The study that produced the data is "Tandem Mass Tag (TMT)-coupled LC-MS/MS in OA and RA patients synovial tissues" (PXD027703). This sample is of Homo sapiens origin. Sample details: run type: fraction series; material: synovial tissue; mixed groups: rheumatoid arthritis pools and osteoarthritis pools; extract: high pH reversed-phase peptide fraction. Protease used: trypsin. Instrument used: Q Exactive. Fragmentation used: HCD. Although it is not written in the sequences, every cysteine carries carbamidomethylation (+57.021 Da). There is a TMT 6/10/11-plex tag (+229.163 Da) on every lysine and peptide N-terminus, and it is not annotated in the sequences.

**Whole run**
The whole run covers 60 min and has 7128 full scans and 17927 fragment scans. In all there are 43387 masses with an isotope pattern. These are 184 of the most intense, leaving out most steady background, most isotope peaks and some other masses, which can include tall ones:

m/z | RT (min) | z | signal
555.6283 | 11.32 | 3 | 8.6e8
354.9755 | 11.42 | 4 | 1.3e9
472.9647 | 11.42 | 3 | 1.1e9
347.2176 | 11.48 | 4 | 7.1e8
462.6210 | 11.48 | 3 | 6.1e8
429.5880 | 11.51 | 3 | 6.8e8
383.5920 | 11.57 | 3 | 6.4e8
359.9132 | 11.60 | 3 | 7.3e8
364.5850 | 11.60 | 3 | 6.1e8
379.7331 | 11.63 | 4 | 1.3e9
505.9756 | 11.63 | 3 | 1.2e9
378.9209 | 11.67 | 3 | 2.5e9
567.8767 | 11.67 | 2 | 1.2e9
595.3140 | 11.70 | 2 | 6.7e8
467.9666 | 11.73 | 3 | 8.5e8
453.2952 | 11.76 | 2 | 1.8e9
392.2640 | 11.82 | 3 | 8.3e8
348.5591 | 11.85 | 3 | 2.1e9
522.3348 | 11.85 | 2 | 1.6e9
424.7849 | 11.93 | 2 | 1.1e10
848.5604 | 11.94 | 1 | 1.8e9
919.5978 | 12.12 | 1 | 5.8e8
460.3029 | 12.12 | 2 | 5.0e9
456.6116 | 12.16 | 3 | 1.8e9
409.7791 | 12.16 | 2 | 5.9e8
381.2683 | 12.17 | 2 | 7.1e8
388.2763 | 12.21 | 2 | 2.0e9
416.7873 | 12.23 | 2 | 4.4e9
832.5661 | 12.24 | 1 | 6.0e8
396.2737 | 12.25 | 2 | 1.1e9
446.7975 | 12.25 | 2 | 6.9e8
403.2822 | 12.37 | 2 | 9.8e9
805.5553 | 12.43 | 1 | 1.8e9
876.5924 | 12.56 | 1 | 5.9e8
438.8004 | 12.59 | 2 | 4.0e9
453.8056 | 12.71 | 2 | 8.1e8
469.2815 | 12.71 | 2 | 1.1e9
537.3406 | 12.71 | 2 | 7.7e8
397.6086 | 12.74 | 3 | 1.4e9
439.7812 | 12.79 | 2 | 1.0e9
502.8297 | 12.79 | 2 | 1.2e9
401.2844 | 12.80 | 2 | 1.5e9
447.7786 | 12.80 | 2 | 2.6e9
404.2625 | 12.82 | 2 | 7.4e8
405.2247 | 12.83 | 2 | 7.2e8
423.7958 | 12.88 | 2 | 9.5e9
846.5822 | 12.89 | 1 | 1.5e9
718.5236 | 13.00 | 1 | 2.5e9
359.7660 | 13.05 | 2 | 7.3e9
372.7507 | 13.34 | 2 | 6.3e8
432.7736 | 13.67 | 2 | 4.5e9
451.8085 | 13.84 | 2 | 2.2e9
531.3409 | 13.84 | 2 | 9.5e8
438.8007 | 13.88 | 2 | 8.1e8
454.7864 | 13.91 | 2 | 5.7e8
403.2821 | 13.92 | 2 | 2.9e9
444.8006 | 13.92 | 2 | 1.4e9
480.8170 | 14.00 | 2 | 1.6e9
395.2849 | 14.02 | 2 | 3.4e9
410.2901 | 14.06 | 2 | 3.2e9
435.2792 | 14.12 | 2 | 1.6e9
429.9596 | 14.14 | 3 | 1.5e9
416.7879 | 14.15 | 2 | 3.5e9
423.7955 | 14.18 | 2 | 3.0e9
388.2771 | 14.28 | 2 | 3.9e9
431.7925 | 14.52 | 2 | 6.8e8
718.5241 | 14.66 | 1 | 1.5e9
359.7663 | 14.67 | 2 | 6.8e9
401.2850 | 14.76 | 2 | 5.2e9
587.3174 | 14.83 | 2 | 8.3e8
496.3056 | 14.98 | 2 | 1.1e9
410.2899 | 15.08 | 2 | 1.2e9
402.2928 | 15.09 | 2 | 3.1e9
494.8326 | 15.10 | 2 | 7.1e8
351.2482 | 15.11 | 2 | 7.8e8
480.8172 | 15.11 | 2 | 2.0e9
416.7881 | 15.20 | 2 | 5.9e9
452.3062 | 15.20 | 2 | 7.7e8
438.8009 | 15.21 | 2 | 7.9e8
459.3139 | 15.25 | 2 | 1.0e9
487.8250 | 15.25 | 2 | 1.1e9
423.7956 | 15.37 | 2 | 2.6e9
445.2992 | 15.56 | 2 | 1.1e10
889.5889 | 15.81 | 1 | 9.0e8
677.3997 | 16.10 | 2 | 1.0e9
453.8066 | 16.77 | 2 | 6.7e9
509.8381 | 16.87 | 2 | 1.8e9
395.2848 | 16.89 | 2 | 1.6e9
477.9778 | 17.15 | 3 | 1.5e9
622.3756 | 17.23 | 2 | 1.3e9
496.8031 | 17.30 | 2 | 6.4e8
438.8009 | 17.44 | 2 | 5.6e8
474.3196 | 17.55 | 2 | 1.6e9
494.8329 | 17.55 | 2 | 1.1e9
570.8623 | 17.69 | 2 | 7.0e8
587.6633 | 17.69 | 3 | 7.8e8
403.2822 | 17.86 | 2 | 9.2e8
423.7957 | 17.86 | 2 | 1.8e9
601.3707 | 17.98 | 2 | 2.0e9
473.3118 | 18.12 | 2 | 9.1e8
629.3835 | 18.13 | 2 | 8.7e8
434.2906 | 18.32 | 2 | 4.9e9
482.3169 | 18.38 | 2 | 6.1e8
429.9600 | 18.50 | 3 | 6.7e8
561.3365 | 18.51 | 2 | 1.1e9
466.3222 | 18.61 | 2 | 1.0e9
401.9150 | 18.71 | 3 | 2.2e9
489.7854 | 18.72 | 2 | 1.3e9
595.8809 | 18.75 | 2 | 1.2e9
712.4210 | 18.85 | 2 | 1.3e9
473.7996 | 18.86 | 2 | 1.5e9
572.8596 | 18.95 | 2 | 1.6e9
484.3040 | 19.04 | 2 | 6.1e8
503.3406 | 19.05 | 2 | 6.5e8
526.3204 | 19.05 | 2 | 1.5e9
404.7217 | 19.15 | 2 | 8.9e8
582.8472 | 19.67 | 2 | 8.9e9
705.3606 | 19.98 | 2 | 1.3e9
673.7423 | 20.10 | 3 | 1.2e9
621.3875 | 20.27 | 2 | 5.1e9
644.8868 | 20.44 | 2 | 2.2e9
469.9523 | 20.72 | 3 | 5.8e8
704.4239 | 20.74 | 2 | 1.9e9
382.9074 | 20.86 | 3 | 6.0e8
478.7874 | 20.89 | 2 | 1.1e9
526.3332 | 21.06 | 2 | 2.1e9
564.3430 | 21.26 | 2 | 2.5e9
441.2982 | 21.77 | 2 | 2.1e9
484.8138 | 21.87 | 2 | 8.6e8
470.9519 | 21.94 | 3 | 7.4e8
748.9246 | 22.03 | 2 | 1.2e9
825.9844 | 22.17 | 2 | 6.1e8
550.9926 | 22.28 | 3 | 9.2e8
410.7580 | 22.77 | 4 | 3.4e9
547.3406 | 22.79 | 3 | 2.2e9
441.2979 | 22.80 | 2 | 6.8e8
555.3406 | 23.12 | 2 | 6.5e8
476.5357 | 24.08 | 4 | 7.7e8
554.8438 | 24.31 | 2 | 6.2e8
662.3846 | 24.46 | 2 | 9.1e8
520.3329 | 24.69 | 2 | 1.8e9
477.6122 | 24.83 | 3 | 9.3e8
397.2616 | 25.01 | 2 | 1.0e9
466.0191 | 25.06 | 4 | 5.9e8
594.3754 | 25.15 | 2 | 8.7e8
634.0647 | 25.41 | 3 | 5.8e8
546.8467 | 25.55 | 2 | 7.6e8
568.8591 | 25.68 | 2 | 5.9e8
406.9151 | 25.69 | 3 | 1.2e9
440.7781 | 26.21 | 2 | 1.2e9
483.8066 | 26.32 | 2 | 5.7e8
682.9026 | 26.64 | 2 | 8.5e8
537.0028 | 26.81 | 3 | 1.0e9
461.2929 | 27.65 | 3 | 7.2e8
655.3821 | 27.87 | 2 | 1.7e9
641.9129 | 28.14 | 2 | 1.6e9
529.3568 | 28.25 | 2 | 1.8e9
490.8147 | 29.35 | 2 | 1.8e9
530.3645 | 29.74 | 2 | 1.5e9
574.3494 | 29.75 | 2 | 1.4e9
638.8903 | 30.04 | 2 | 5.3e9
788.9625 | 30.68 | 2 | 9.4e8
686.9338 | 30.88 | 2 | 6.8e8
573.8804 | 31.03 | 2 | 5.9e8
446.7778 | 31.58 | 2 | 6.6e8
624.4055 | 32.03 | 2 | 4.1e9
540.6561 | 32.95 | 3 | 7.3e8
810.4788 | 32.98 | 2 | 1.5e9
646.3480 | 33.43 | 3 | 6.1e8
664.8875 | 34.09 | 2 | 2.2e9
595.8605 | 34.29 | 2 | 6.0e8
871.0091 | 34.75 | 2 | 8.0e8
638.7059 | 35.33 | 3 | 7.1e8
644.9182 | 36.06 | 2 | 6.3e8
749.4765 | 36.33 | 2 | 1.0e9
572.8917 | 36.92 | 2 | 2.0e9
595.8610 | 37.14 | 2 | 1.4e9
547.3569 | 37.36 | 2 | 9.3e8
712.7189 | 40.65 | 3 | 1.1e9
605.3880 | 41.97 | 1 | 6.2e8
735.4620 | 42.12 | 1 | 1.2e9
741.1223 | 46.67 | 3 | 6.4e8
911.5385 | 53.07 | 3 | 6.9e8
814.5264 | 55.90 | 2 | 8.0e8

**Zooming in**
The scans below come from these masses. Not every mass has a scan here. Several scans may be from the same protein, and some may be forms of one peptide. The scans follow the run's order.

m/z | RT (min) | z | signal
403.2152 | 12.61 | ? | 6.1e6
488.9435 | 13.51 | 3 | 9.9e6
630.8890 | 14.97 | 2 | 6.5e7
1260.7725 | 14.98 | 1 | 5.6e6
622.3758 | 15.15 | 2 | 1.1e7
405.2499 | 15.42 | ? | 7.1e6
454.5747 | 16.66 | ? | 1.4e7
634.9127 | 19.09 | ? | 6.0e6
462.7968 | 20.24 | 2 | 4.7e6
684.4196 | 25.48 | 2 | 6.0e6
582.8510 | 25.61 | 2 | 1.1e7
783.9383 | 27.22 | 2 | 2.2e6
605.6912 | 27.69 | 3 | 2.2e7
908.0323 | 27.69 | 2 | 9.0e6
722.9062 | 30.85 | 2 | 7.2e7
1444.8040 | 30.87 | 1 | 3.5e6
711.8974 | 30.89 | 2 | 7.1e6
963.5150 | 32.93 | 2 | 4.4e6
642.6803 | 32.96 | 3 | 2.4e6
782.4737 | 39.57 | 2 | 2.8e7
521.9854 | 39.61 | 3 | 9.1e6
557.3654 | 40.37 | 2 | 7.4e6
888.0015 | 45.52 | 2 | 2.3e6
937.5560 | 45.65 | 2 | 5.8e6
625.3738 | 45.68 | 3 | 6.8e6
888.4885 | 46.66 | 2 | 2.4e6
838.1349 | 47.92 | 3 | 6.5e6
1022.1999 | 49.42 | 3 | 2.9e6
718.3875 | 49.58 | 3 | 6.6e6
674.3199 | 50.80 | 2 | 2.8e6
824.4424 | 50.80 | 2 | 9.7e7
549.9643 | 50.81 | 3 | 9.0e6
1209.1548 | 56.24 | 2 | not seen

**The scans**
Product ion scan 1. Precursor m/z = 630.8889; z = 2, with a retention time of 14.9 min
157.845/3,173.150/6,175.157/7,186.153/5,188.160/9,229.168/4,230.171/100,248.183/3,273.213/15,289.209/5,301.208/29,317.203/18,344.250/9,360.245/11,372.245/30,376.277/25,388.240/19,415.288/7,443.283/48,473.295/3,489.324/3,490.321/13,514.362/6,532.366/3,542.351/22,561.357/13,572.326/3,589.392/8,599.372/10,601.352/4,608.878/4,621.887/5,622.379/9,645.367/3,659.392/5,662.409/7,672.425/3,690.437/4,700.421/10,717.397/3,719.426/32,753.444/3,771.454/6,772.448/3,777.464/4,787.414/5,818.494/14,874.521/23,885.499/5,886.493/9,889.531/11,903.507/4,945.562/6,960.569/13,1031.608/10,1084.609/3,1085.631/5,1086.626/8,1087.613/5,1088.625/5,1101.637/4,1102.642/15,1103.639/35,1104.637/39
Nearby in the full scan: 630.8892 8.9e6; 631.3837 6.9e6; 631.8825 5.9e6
Fragment assignments:
ion	m/z
y1 +K	376.277
y2 +N	490.321
y3 +A	561.357
y4 +T	662.409
y5 +G	719.426
y6 +V	818.494
y7 +A	889.531
y8 +A	960.569
b1 +A	301.208
b2 +A	372.245
b3 +A	443.283
b4 +V	542.351
b5 +G	599.372
b6 +T	700.421
b7 +A	771.454
b8 +N	885.499
y2-17	473.295
b7-18	753.444
a1	273.213
a2	344.250
a3	415.288
a6	672.425
p-18^2+	621.887
p-17^2+	622.379
whole tag	230.171
Best hit: AAAVGTANK
Estimated probability: 0.99

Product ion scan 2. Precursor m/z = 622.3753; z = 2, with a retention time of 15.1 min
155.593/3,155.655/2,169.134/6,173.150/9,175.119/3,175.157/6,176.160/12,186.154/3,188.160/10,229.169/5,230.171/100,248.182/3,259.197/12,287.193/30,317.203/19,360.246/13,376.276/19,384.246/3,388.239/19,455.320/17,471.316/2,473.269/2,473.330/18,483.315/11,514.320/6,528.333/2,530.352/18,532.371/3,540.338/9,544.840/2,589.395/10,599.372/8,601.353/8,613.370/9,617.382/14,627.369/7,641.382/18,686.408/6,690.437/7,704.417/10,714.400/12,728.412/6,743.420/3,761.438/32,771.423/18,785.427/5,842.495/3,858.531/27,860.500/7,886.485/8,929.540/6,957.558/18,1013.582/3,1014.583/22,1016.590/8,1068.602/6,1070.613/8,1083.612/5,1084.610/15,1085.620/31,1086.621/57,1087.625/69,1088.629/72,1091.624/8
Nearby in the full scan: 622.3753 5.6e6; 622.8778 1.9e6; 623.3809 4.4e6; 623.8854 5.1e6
Fragment assignments:
ion	m/z
y1 +K	376.276
y2 +P	473.330
y3 +G	530.352
y4 +S	617.382
y5 +S	704.417
y6 +G	761.438
y7 +V	860.500
y8 +P	957.558
b1 +G	287.193
b2 +P	384.246
b3 +V	483.315
b4 +G	540.338
b5 +S	627.369
b6 +S	714.400
b7 +G	771.423
y4-18	599.372
y5-18	686.408
y7-18	842.495
a1	259.197
a3	455.320
p-18^2+	613.370
whole tag	230.171
Best hit: GPVGSSGPK
Estimated probability: 0.99

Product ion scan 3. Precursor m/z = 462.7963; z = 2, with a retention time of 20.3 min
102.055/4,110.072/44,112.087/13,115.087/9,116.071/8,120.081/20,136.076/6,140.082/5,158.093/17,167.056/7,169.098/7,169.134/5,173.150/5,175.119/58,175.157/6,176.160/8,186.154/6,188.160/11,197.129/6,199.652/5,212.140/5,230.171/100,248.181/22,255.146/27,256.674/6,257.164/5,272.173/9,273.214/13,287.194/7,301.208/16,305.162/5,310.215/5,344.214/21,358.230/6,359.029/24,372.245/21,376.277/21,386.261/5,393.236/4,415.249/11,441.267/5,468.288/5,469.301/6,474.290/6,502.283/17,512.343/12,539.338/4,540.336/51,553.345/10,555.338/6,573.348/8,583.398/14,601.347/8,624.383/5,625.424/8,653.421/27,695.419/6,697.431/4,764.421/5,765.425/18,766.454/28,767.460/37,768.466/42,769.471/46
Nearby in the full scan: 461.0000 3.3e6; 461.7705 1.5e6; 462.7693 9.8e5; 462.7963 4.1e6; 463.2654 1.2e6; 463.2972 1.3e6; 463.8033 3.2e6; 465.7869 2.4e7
Fragment assignments:
ion	m/z
y1 +R	175.119
y2 +P	272.173
y5 +PAL	553.345
y6 +A	624.383
b1 +A	301.208
b2 +A	372.245
b3 +P	469.301
b4 +A	540.336
b5 +L	653.421
y1-17	158.093
y2-17	255.146
a1	273.214
a4	512.343
a5	625.424
immonium R-17	112.087
whole tag	230.171
Best hit: AAPALPR
Estimated probability: 0.95

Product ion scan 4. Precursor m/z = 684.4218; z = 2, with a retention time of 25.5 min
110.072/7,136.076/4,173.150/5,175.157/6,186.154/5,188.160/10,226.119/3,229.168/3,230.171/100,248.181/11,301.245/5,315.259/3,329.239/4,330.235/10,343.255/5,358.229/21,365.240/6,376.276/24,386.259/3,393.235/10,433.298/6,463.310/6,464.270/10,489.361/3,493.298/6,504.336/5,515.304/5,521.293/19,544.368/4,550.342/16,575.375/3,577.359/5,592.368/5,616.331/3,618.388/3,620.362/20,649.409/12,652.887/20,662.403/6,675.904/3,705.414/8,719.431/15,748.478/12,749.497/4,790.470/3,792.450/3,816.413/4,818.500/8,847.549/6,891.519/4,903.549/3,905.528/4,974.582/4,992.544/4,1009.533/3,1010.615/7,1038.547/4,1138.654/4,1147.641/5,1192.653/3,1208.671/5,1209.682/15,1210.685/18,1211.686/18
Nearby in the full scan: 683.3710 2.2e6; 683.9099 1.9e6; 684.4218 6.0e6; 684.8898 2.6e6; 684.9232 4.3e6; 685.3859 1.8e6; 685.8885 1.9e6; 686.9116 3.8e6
Fragment assignments:
ion	m/z
y1 +K	376.276
y2 +S	463.310
y3 +S	550.342
y4 +V	649.409
y5 +V	748.478
y6 +V	847.549
y7 +Y	1010.615
b1 +Q	358.229
b2 +Y	521.293
b3 +V	620.362
b4 +V	719.431
b5 +V	818.500
b6 +S	905.528
a1	330.235
a2	493.298
a3	592.368
p-17^2+	675.904
immonium Y	136.076
whole tag	230.171
Best hit: QYVVVSSK
Estimated probability: 0.99

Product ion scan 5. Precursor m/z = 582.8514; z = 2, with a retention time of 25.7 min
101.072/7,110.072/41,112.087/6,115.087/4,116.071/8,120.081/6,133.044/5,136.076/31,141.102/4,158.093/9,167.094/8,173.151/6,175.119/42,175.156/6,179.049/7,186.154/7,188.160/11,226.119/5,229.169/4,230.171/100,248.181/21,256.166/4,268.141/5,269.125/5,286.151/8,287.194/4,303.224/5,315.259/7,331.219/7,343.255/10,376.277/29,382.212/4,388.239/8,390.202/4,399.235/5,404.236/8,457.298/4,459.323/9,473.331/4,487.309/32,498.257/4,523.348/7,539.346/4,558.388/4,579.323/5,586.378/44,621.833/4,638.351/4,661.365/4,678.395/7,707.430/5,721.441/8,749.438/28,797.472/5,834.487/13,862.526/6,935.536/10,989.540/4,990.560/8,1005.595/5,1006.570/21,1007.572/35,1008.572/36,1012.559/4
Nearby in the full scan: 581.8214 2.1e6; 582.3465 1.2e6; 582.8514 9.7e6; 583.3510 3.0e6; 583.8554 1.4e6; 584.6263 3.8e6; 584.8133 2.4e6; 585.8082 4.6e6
Fragment assignments:
ion	m/z
y1 +R	175.119
y4 +YLQ	579.323
y5 +V	678.395
y7 +GV	834.487
b1 +T	331.219
b2 +G	388.239
b3 +V	487.309
b4 +V	586.378
b5 +Y	749.438
b6 +L	862.526
y1-17	158.093
y2-17	286.151
y3-17	399.235
y5-17	661.365
a1	303.224
internal GVV	256.166
immonium Q	101.072
immonium R-17	112.087
immonium Y	136.076
whole tag	230.171
Best hit: TGVVYLQR
Estimated probability: 0.99

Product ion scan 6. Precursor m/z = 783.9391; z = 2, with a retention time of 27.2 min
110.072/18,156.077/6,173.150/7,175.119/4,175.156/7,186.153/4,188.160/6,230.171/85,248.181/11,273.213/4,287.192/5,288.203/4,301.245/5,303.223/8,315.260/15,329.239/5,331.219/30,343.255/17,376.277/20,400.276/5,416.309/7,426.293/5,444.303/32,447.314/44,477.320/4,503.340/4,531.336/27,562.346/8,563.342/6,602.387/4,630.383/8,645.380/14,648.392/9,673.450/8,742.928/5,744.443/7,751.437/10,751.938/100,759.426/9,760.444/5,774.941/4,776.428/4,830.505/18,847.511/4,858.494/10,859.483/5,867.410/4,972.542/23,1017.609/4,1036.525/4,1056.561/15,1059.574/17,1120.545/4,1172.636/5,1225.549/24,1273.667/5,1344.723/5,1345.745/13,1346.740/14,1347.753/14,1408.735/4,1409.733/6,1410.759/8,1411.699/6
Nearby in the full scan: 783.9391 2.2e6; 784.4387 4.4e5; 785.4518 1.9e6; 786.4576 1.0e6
Fragment assignments:
ion	m/z
y1 +K	376.277
y2 +A	447.314
y3 +D	562.346
y7	1036.525
b1 +T	331.219
b2 +I	444.303
b3 +S	531.336
b5 +PM	759.426
b6 +V	858.494
b8 +M[Oxidation]D	1120.545
y4-64	645.380
y5-64	744.443
y7-64	972.542
y8-64	1059.574
b2-18	426.293
b8-64	1056.561
a1	303.223
a2	416.309
a3	503.340
a6	830.505
p-64^2+	751.938
p-18^2+	774.941
whole tag	230.171
Best hit: TISPMVM[Oxidation]DAK
Estimated probability: 0.99

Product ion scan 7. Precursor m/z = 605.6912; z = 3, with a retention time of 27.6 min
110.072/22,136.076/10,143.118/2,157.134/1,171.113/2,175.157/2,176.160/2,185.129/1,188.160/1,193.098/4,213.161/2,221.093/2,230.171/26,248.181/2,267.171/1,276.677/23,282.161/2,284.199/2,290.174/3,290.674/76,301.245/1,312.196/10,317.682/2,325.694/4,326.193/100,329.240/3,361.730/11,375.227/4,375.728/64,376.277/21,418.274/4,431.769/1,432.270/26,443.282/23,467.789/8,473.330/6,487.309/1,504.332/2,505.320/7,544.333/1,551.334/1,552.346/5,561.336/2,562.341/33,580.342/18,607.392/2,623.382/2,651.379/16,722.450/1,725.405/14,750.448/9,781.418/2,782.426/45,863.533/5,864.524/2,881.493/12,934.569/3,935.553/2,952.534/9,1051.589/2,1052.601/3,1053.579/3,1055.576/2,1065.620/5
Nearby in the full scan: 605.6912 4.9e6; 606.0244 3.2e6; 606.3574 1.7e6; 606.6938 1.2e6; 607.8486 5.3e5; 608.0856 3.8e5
Fragment assignments:
ion	m/z
y1 +K	376.277
y2 +E	505.320
y3 +G	562.341
y4 +Y	725.405
y5 +G	782.426
y6 +V	881.493
y7 +A	952.534
y8 +L	1065.620
b1 +V	329.240
b2 +N	443.282
b3 +H	580.342
b3^2+	290.674
b4 +A	651.379
b4^2+	326.193
b5 +V	750.448
b5^2+	375.728
b6 +L	863.533
b6^2+	432.270
b7 +A	934.569
b7^2+	467.789
y2-18	487.309
y3-18	544.333
b3-17^2+	282.161
b4-17^2+	317.682
a1	301.245
a3	552.346
a4	623.382
a5	722.450
internal AV-28	143.118
internal LA-28	157.134
internal AV	171.113
internal LA	185.129
internal GY-28	193.098
internal VL	213.161
internal GY	221.093
internal AVL	284.199
immonium H	110.072
immonium Y	136.076
whole tag	230.171
Best hit: VNHAVLAVGYGEK
Estimated probability: 0.99

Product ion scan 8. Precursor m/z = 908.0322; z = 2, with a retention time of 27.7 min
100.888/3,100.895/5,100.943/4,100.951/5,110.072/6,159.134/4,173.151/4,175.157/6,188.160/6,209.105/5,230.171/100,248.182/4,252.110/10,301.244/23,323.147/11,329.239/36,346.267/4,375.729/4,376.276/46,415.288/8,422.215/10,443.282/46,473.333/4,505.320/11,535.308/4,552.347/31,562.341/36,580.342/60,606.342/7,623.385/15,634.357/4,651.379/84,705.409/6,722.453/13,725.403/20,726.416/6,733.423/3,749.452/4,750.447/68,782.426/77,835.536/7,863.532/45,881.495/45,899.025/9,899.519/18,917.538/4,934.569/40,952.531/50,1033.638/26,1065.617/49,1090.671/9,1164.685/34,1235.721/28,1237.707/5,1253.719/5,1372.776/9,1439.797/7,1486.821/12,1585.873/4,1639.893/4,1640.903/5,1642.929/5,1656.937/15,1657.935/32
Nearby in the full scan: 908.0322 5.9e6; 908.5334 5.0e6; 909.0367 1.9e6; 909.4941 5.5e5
The same neutral mass as scan 7, in a different charge state and at about the same time. Recurring here: that scan's y1, y2, y3, y4, y5, y6, y7 and y8.
Fragment assignments:
ion	m/z
y1 +K	376.276
y2 +E	505.320
y3 +G	562.341
y4 +Y	725.403
y5 +G	782.426
y6 +V	881.495
y7 +A	952.531
y8 +L	1065.617
y9 +V	1164.685
y10 +A	1235.721
y11 +H	1372.776
y12 +N	1486.821
b1 +V	329.239
b2 +N	443.282
b3 +H	580.342
b4 +A	651.379
b5 +V	750.447
b6 +L	863.532
b7 +A	934.569
b8 +V	1033.638
b10 +GY	1253.719
b12 +GE	1439.797
b4-17	634.357
b5-17	733.423
b7-17	917.538
a1	301.244
a2	415.288
a3	552.347
a4	623.385
a5	722.453
a6	835.536
p-18^2+	899.025
p-17^2+	899.519
internal HA	209.105
internal NH	252.110
internal NHA	323.147
internal NHAV	422.215
immonium H	110.072
whole tag	230.171
Best hit: VNHAVLAVGYGEK
Estimated probability: 0.99

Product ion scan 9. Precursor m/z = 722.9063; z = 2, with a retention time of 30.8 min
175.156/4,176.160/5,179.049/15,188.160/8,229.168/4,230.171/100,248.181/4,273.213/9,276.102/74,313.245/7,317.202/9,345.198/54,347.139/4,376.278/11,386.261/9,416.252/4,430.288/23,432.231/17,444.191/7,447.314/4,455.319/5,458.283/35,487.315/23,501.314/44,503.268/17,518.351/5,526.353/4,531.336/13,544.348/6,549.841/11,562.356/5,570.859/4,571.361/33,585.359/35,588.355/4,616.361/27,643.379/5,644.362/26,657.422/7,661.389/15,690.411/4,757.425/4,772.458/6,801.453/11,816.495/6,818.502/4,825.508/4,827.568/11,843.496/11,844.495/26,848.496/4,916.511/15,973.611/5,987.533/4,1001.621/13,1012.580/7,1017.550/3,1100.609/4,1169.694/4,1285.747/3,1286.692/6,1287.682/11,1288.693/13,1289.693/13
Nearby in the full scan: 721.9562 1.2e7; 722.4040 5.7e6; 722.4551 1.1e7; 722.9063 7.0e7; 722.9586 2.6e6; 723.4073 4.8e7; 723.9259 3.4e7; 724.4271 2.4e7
Fragment assignments:
ion	m/z
y1 +C	179.049
y2 +P	276.102
y3 +A	347.139
y4 +P	444.191
y5 +K	801.453
y6 +W	987.533
y7 +I	1100.609
b1 +D	345.198
b2 +I	458.283
b3 +W	644.362
b4 +K	1001.621
b4^2+	501.314
b5^2+ +P	549.841
b6^2+ +A	585.359
a1	317.202
a2	430.288
a3	616.361
internal KP	455.319
internal KPA	526.353
internal WK	544.348
whole tag	230.171
Best hit: DIWKPAPC
Estimated probability: 0.99

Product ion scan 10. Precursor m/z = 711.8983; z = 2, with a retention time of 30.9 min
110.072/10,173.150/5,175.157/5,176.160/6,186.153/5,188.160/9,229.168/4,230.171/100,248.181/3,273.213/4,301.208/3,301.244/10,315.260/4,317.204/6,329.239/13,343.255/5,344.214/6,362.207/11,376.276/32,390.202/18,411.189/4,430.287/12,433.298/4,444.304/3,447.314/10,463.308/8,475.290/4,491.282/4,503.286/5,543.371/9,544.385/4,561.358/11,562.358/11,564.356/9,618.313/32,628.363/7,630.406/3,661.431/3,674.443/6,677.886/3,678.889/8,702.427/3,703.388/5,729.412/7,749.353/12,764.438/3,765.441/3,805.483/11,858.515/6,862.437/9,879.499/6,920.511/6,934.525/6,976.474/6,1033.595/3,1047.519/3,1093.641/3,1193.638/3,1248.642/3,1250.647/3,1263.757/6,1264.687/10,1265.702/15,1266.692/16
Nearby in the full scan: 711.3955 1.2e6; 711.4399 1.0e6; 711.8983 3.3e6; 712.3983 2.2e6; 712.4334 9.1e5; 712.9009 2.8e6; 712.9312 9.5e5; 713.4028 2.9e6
Fragment assignments:
ion	m/z
y1 +K	376.276
y2 +A	447.314
y3 +N	561.358
y4 +L	674.443
y5 +M	805.483
y6 +D	920.511
y7 +I	1033.595
b1 +C	390.202
b2 +I	503.286
b3 +D	618.313
b4 +M	749.353
b5 +L	862.437
b6 +N	976.474
b7 +A	1047.519
y2-17	430.287
a1	362.207
a2	475.290
p-17^2+	703.388
whole tag	230.171
Best hit: CIDMLNAK
Estimated probability: 0.99

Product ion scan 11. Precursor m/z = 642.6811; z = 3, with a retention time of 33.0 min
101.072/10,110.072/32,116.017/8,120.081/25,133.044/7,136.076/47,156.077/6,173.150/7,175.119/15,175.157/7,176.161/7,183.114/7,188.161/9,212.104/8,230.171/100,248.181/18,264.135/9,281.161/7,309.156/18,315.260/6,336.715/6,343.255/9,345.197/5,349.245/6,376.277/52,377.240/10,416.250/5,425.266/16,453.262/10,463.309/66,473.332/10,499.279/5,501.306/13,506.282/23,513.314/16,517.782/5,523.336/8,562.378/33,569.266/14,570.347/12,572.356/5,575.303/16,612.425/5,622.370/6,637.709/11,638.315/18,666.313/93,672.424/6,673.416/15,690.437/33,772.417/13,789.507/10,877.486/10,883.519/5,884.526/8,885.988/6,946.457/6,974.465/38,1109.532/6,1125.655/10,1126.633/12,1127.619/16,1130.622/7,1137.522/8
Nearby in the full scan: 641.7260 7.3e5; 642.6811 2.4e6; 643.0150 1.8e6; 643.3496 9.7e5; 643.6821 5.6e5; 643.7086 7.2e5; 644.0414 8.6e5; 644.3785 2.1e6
Fragment assignments:
ion	m/z
y1 +K	376.277
y2 +S	463.309
y3 +V	562.378
y4 +Q	690.437
y5 +V	789.507
b1 +F	377.240
b2 +E	506.282
b3 +C	666.313
b6 +PPN	974.465
b7 +Y	1137.522
y4-18	672.424
y4-17	673.416
y4-18^2+	336.715
a1	349.245
a3	638.315
a7	1109.532
internal PN	212.104
internal PPN	309.156
immonium Q	101.072
immonium F	120.081
immonium C(cam)	133.044
immonium Y	136.076
whole tag	230.171
Best hit: FECPPNYVQVSK
Estimated probability: 0.99

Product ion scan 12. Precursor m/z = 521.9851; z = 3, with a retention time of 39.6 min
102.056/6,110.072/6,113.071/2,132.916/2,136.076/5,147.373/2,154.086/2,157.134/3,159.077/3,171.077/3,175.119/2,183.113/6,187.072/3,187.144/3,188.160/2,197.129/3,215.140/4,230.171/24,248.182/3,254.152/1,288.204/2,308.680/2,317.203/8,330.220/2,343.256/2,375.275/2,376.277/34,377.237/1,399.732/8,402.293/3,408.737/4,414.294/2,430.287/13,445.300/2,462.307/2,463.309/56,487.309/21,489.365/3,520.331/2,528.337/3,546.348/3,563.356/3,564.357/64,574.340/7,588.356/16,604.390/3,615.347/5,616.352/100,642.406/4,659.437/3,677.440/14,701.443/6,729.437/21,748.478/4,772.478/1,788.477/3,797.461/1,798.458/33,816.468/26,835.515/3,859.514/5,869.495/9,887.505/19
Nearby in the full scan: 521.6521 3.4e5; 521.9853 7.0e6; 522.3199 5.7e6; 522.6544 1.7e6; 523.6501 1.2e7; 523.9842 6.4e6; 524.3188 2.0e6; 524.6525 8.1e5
Fragment assignments:
ion	m/z
y1 +K	376.277
y2 +S	463.309
y3 +T	564.357
y4 +L	677.440
y5 +A	748.478
y6 +S	835.515
b1 +S	317.203
b2 +L	430.287
b3 +G	487.309
b4 +E	616.352
b5 +I	729.437
b6 +S	816.468
b7 +A	887.505
y2-18	445.300
y3-18	546.348
y4-18	659.437
y4-18^2+	330.220
b6-18	798.458
b7-18	869.495
a2	402.293
a4	588.356
a5	701.443
a6	788.477
a7	859.514
internal SA	159.077
internal GE	187.072
internal LT-28	187.144
internal LT-18	197.129
internal LT	215.140
immonium E	102.056
whole tag	230.171
Best hit: SLGEISALTSK
Estimated probability: 0.99

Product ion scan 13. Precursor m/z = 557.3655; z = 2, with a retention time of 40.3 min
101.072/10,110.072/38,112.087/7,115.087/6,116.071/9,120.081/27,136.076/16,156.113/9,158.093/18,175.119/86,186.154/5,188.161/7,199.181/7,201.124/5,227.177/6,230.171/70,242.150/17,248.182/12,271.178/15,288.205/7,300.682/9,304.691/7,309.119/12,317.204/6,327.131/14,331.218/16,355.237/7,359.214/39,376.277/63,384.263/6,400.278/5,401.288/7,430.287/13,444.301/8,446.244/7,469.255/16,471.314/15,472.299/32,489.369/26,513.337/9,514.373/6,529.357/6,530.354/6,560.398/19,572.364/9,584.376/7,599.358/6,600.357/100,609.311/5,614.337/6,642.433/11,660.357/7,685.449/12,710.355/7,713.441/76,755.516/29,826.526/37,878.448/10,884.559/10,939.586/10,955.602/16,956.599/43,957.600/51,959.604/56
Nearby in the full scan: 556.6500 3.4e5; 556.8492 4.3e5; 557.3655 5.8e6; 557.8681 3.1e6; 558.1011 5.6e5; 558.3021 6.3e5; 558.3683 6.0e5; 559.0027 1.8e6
Fragment assignments:
ion	m/z
y1 +R	175.119
y2 +L	288.205
y3 +L	401.288
y4 +I	514.373
y5 +Q	642.433
y6 +I	755.516
b1 +E	359.214
b2 +I	472.299
b3 +Q	600.357
b4 +I	713.441
b5 +L	826.526
y1-17	158.093
y2-17	271.178
y3-17	384.263
a1	331.218
a2	444.301
a3	572.364
a4	685.449
internal IL-28	199.181
internal IL	227.177
internal IQ	242.150
internal IQI	355.237
immonium Q	101.072
immonium R-17	112.087
whole tag	230.171
Best hit: EIQILLR
Estimated probability: 0.95

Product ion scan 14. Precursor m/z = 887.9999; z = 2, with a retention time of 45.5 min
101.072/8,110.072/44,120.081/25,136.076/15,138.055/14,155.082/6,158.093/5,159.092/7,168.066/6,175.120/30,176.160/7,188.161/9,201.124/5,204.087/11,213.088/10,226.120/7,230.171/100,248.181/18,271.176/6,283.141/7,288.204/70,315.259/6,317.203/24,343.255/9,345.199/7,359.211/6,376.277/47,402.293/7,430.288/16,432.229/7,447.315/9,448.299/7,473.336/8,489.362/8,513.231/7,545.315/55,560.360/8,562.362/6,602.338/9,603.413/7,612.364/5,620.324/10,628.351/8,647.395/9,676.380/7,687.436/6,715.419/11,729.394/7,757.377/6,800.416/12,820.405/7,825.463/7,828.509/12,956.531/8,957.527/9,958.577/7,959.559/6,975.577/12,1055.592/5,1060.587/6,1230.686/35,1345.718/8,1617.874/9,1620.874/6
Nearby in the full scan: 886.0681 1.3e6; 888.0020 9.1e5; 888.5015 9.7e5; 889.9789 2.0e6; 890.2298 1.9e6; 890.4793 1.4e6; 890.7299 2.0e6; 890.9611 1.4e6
Fragment assignments:
ion	m/z
y1 +R	175.120
y2 +L	288.204
y10	1060.587
y12 +GI	1230.686
y13 +N[Deamidated]	1345.718
b1 +S	317.203
b2 +I	430.288
b3 +N[Deamidated]	545.315
b4 +G	602.338
b5 +I	715.419
b6 +L	828.509
b7 +F	975.577
y1-17	158.093
y2-17	271.176
b8-17	1055.592
a2	402.293
internal PG	155.082
internal PGGSVD	513.231
immonium F	120.081
whole tag	230.171
Best hit: SIN[Deamidated]GILFPGGSVDLR
Estimated probability: 0.99

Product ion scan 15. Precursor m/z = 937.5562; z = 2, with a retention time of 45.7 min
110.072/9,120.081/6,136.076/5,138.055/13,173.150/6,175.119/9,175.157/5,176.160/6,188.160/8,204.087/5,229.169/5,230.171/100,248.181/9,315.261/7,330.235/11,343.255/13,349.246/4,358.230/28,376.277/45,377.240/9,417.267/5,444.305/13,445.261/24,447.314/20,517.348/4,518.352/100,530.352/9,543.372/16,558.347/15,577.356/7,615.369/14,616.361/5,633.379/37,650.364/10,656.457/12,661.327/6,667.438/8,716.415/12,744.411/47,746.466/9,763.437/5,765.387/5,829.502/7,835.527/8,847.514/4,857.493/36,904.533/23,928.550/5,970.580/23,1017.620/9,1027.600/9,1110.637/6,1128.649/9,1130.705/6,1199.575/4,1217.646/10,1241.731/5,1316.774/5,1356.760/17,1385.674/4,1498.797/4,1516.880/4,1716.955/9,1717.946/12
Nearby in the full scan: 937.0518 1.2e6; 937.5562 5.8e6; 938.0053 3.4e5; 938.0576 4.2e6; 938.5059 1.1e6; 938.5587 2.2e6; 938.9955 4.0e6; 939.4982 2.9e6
Fragment assignments:
ion	m/z
y1 +K	376.277
y2 +A	447.314
y3 +A	518.352
y4 +N[Deamidated]	633.379
y5 +L	746.466
y6 +T	847.514
y7 +G	904.533
y8 +I	1017.620
y9 +L	1130.705
y11 +GE	1316.774
y13 +SL	1516.880
b1 +Q	358.230
b2 +S	445.261
b3 +L	558.347
b4 +G	615.369
b5 +E	744.411
b6 +L	857.493
b7 +I	970.580
b8 +G	1027.600
b9 +T	1128.649
b10 +L	1241.731
b11 +N[Deamidated]	1356.760
y6-18	829.502
b9-18	1110.637
a1	330.235
a2	417.267
a3	530.352
a5	716.415
p-18^2+	928.550
whole tag	230.171
Best hit: QSLGELIGTLN[Deamidated]AAK
Estimated probability: 0.99

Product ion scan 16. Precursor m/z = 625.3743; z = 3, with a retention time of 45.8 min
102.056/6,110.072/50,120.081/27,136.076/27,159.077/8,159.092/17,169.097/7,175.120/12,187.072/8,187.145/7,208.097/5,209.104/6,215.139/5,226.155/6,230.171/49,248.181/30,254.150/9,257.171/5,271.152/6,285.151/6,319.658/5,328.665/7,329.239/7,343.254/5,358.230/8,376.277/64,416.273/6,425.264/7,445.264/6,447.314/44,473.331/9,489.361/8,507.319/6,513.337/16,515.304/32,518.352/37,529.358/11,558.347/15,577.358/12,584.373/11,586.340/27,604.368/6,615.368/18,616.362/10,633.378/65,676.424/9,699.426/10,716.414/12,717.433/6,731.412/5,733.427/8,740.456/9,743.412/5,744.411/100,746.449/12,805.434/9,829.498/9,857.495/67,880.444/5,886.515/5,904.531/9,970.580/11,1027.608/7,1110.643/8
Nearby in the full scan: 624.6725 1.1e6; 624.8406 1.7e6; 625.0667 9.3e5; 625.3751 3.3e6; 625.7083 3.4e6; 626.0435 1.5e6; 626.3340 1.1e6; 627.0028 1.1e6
The same neutral mass as scan 15, at another charge and at about the same time. Recurring here: scan 15's b6, b7, b8, y1, y2, y3, y4 and y7.
Fragment assignments:
ion	m/z
y1 +K	376.277
y2 +A	447.314
y3 +A	518.352
y4 +N[Deamidated]	633.378
y7 +GTL	904.531
b1 +Q	358.230
b2 +S	445.264
b3 +L	558.347
b4 +G	615.368
b5 +E	744.411
b6 +L	857.495
b7 +I	970.580
b8 +G	1027.608
y6-18	829.498
y7-18	886.515
b9-18	1110.643
a5	716.414
internal GT	159.077
internal GE	187.072
internal TL-28	187.145
internal TL	215.139
immonium E	102.056
whole tag	230.171
Best hit: QSLGELIGTLN[Deamidated]AAK
Estimated probability: 0.99

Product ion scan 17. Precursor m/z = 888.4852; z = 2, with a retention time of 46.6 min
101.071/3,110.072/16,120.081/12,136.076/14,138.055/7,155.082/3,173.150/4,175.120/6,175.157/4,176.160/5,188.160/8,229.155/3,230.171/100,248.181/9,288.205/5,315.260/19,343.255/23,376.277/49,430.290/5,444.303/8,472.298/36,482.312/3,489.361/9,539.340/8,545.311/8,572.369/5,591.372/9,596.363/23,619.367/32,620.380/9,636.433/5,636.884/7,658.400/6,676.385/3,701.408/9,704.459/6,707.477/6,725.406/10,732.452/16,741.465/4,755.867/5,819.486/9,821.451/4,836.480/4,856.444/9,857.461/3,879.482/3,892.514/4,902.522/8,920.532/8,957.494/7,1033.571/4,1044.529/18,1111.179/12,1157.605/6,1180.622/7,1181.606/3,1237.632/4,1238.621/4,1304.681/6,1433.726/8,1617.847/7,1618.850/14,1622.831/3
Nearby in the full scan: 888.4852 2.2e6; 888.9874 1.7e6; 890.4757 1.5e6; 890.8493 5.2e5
Fragment assignments:
ion	m/z
y1 +K	376.277
y2 +Y	539.340
y3 +G	596.363
y4 +E	725.406
y5 +M	856.444
y6 +T	957.494
y7 +S	1044.529
y8 +I	1157.605
y9 +F	1304.681
y10 +E	1433.726
b1 +I	343.255
b2 +E	472.298
b3 +F	619.367
b4 +I	732.452
b5 +S	819.486
b6 +T	920.532
b8 +ME	1180.622
b9 +G	1237.632
b6-18	902.522
b7-18	1033.571
a1	315.260
a2	444.303
a3	591.372
a4	704.459
p-18^2+	879.482
immonium F	120.081
immonium Y	136.076
whole tag	230.171
Best hit: IEFISTMEGYK
Estimated probability: 0.99

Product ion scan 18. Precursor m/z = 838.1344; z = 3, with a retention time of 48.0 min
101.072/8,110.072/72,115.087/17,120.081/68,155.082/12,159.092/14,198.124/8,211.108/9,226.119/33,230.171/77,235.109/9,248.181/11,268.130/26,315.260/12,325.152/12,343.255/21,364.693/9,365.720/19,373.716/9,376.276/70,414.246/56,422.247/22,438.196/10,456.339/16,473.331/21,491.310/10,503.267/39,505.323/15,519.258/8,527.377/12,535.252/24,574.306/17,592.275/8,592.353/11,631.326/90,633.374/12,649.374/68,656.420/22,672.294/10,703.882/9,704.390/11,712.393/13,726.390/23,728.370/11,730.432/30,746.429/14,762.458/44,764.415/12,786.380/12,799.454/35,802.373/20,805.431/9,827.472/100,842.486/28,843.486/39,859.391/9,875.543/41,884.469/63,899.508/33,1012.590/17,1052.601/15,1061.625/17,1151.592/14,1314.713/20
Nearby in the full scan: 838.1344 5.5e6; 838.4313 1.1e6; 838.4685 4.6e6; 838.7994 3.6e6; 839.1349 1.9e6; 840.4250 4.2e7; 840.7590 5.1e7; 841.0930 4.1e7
Fragment assignments:
ion	m/z
y1 +K	376.276
y3 +TD	592.353
y4 +G	649.374
y5 +I	762.458
y6 +L	875.543
y7 +W	1061.625
b1 +I	343.255
b2 +L	456.339
b3 +A	527.377
b4 +E	656.420
b6 +AD	842.486
b7 +G	899.508
b8 +L	1012.590
b11 +STN	1314.713
b12^2+ +H	726.390
y14-18^2+	884.469
a1	315.260
immonium H	110.072
immonium W	159.092
whole tag	230.171
Best hit: ILAEADGLSTNHWLIGTDK
Estimated probability: 0.99

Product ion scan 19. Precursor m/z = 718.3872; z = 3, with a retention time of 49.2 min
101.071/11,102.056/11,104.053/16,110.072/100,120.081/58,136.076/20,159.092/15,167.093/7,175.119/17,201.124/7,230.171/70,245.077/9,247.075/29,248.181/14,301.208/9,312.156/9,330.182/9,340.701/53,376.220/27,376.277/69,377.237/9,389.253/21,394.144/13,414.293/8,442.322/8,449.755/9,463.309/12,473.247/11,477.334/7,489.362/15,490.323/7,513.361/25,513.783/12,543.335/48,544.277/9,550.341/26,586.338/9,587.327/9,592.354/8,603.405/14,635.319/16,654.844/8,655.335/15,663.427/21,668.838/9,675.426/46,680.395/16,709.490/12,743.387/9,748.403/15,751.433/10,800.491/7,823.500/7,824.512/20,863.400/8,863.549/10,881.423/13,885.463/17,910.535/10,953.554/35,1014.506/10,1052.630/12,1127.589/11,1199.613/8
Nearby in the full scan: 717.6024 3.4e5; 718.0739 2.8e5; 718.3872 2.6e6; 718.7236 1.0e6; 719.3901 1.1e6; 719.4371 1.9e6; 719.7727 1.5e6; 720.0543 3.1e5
Fragment assignments:
ion	m/z
y1 +R	175.119
y3 +LT	389.253
y5 +MD	635.319
y6 +I	748.403
y7 +H	885.463
y8 +E	1014.506
y9 +L	1127.589
b1 +A	301.208
b2 +L	414.293
b3 +E	543.335
b4 +H	680.395
b4^2+	340.701
b5 +A	751.433
b5^2+	376.220
b6^2+ +F	449.755
b7^2+ +Q	513.783
internal IMDL	473.247
immonium Q	101.071
immonium E	102.056
immonium M	104.053
immonium H	110.072
immonium F	120.081
whole tag	230.171
Best hit: ALEHAFQLEHIMDLTR
Estimated probability: 0.99

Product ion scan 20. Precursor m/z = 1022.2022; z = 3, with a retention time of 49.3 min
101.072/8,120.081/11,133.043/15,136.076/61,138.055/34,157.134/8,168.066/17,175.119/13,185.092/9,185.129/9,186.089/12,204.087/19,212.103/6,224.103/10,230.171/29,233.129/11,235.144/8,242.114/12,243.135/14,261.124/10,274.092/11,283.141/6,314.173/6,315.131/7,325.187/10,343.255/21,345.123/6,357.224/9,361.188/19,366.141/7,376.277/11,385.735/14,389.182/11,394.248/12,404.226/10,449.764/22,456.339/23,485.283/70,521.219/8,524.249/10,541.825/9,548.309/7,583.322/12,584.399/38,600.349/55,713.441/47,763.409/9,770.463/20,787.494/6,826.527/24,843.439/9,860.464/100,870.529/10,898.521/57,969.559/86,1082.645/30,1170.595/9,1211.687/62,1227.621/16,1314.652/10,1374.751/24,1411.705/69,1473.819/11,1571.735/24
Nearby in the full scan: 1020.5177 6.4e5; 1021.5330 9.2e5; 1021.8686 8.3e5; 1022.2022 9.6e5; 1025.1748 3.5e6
Fragment assignments:
ion	m/z
y1 +K	376.277
b1 +L	343.255
b4 +EQI	713.441
b5 +L	826.527
immonium Q	101.072
immonium F	120.081
immonium C(cam)	133.043
whole tag	230.171
Best hit: LEQILPNAQLVFSDPSQCDSNTK at M+2
Estimated probability: 0.30
Close rivals: LEQILPN[Deamidated]AQLVFSDPSQCDSNTK at M+1 - 0.15; LEQILPNAQLVFSDPSQCDSN[Deamidated]TK at M+1 - 0.10
The extra dalton could be deamidation or an isotope peak.

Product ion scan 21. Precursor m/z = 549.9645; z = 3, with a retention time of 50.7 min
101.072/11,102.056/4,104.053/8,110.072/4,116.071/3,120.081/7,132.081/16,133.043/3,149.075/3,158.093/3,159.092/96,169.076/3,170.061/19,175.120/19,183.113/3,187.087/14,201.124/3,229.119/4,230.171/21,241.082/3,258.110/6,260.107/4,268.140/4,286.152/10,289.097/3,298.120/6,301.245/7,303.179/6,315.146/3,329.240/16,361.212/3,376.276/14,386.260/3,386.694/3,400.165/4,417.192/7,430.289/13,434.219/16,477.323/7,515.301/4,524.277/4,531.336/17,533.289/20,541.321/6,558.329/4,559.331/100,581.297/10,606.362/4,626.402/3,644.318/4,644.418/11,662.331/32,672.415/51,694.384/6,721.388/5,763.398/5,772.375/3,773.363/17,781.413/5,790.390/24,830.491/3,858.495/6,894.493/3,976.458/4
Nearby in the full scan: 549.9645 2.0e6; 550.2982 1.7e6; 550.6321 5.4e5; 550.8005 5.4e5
Fragment assignments:
ion	m/z
y1 +R	175.120
y2 +Q	303.179
y3 +M	434.219
y4 +V	533.289
y5 +E	662.331
y6 +Q	790.390
b1 +V	329.240
b2 +T	430.289
b3 +E	559.331
b4 +I	672.415
b5 +W	858.495
y1-17	158.093
y2-17	286.152
y3-17	417.192
y5-18	644.318
y6-18	772.375
y6-17	773.363
y6-18^2+	386.694
b3-18	541.321
a1	301.245
a3	531.336
a4	644.418
internal EV-28	201.124
internal EV	229.119
internal QE	258.110
internal MQ	260.107
internal WQ	315.146
immonium Q	101.072
immonium E	102.056
immonium M	104.053
immonium W	159.092
whole tag	230.171
Best hit: VTEIWQEVMQR
Estimated probability: 0.99

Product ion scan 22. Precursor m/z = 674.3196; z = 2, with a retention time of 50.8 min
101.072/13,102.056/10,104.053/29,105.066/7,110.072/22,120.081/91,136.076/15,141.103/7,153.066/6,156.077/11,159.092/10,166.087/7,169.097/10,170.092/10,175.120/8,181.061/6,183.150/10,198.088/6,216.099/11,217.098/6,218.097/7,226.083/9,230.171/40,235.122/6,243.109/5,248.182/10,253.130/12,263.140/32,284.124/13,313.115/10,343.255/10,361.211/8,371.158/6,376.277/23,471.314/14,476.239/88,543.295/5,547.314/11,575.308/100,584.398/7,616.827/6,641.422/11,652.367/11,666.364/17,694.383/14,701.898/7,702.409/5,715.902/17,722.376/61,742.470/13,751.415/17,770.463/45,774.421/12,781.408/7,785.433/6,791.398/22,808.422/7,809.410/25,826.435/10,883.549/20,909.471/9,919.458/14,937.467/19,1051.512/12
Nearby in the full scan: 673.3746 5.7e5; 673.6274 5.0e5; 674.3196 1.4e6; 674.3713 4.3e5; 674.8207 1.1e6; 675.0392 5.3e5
Fragment assignments:
ion	m/z
y1 +F	166.087
b1 +M	361.211
b2 +D	476.239
b3 +V	575.308
b4 +F	722.376
b5 +S	809.410
b6 +Q	937.467
b7 +N	1051.512
b5-18	791.398
b6-18	919.458
a3	547.314
a4	694.383
a6	909.471
internal SQ-18	198.088
internal SQ	216.099
internal QN	243.109
immonium Q	101.072
immonium M	104.053
immonium F	120.081
whole tag	230.171
Best hit: MDVFSQNMF
Estimated probability: 0.99

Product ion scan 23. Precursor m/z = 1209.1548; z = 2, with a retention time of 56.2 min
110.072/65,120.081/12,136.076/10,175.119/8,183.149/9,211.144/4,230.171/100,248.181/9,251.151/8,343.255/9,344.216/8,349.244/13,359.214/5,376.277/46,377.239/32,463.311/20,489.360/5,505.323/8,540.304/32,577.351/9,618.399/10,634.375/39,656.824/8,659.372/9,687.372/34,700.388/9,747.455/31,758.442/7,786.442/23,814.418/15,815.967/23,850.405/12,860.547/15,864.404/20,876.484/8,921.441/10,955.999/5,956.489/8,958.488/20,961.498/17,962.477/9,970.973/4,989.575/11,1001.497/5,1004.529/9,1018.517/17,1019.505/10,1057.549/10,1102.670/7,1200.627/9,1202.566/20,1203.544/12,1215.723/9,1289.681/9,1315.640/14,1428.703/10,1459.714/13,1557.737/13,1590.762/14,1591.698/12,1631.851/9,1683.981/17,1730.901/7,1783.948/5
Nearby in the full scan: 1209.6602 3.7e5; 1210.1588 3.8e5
Fragment assignments:
ion	m/z
y1 +K	376.277
y2 +S	463.311
y3 +N	577.351
y4 +G	634.375
y5 +I	747.455
y6 +I	860.547
y7 +E	989.575
y8 +L	1102.670
y13	1631.851
b1 +F	377.239
b2 +Y	540.304
b3 +F	687.372
b4 +V	786.442
b6 +GD	958.488
b8 +ED	1202.566
b9 +L	1315.640
b10 +L	1428.703
b13 +EII	1783.948
a1	349.244
a3	659.372
a4	758.442
p-17^2+	1200.627
immonium F	120.081
immonium Y	136.076
whole tag	230.171
Best hit: FYFVGDEDLLEIIGNSK
Estimated probability: 0.99

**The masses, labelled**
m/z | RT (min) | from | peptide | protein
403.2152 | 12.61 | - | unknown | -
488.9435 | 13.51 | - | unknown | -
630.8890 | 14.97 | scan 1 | AAAVGTANK | VCL
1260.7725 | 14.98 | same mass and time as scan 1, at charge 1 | AAAVGTANK | VCL
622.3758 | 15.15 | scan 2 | GPVGSSGPK | COL5A2
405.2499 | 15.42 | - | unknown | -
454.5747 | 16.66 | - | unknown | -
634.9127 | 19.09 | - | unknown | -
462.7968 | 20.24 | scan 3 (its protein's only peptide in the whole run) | AAPALPR | LTBP2 (rests on one peptide)
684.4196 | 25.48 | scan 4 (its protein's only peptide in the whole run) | QYVVVSSK | ROCK1 (rests on one peptide)
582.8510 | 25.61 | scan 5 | TGVVYLQR | FBLN2
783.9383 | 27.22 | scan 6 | TISPMVM[Oxidation]DAK | VCL
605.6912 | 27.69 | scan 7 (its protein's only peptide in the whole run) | VNHAVLAVGYGEK | CTSH (rests on one peptide)
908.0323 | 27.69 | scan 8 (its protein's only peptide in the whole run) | VNHAVLAVGYGEK | CTSH (rests on one peptide)
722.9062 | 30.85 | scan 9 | DIWKPAPC | COL5A2
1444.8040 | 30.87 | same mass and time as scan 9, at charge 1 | DIWKPAPC | COL5A2
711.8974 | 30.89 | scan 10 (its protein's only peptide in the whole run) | CIDMLNAK | NAPA (rests on one peptide)
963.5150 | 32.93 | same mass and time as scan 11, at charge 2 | FECPPNYVQVSK | FBLN2
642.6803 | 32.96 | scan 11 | FECPPNYVQVSK | FBLN2
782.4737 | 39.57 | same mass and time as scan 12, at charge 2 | SLGEISALTSK | VCL
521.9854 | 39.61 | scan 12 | SLGEISALTSK | VCL
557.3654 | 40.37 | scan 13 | EIQILLR | MAPK3 (or a close relative)
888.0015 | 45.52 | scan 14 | SIN[Deamidated]GILFPGGSVDLR | GGH
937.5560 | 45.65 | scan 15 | QSLGELIGTLN[Deamidated]AAK | TPI1
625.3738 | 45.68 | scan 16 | QSLGELIGTLN[Deamidated]AAK | TPI1
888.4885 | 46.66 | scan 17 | IEFISTMEGYK | GGH
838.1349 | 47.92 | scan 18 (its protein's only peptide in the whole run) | ILAEADGLSTNHWLIGTDK | NAGK (rests on one peptide)
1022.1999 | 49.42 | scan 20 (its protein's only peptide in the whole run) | LEQILPNAQLVFSDPSQCDSNTK at M+2 (only a guess) | FCHO2, if the peptide is right (rests on one peptide)
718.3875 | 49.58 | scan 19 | ALEHAFQLEHIMDLTR | DYNC1H1
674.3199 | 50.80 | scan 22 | MDVFSQNMF | C1R
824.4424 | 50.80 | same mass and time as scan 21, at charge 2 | VTEIWQEVMQR | SOD3
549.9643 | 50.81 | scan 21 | VTEIWQEVMQR | SOD3
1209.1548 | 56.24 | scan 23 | FYFVGDEDLLEIIGNSK | DYNC1H1

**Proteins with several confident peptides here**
- Scans 1, 6 and 12: 3 peptides of Vinculin (VCL, P18206). These scans cover residues 434-444, 647-655 and 793-802 of its 1134 residues.
- Scans 2 and 9: 2 peptides of Collagen alpha-2(V) chain (COL5A2, P05997). These scans cover residues 52-59 and 546-554 of its 1499 residues.
- Scans 5 and 11: 2 peptides of Fibulin-2 (FBLN2, P98095). These scans cover residues 1054-1065 and 1139-1146 of its 1184 residues.
- Scans 14 and 17: 2 peptides of Gamma-glutamyl hydrolase (GGH, Q92820). These scans cover residues 89-103 and 225-235 of its 318 residues.
- Scans 19 and 23: 2 peptides of Cytoplasmic dynein 1 heavy chain 1 (DYNC1H1, Q14204). These scans cover residues 1629-1645 and 2436-2451 of its 4646 residues.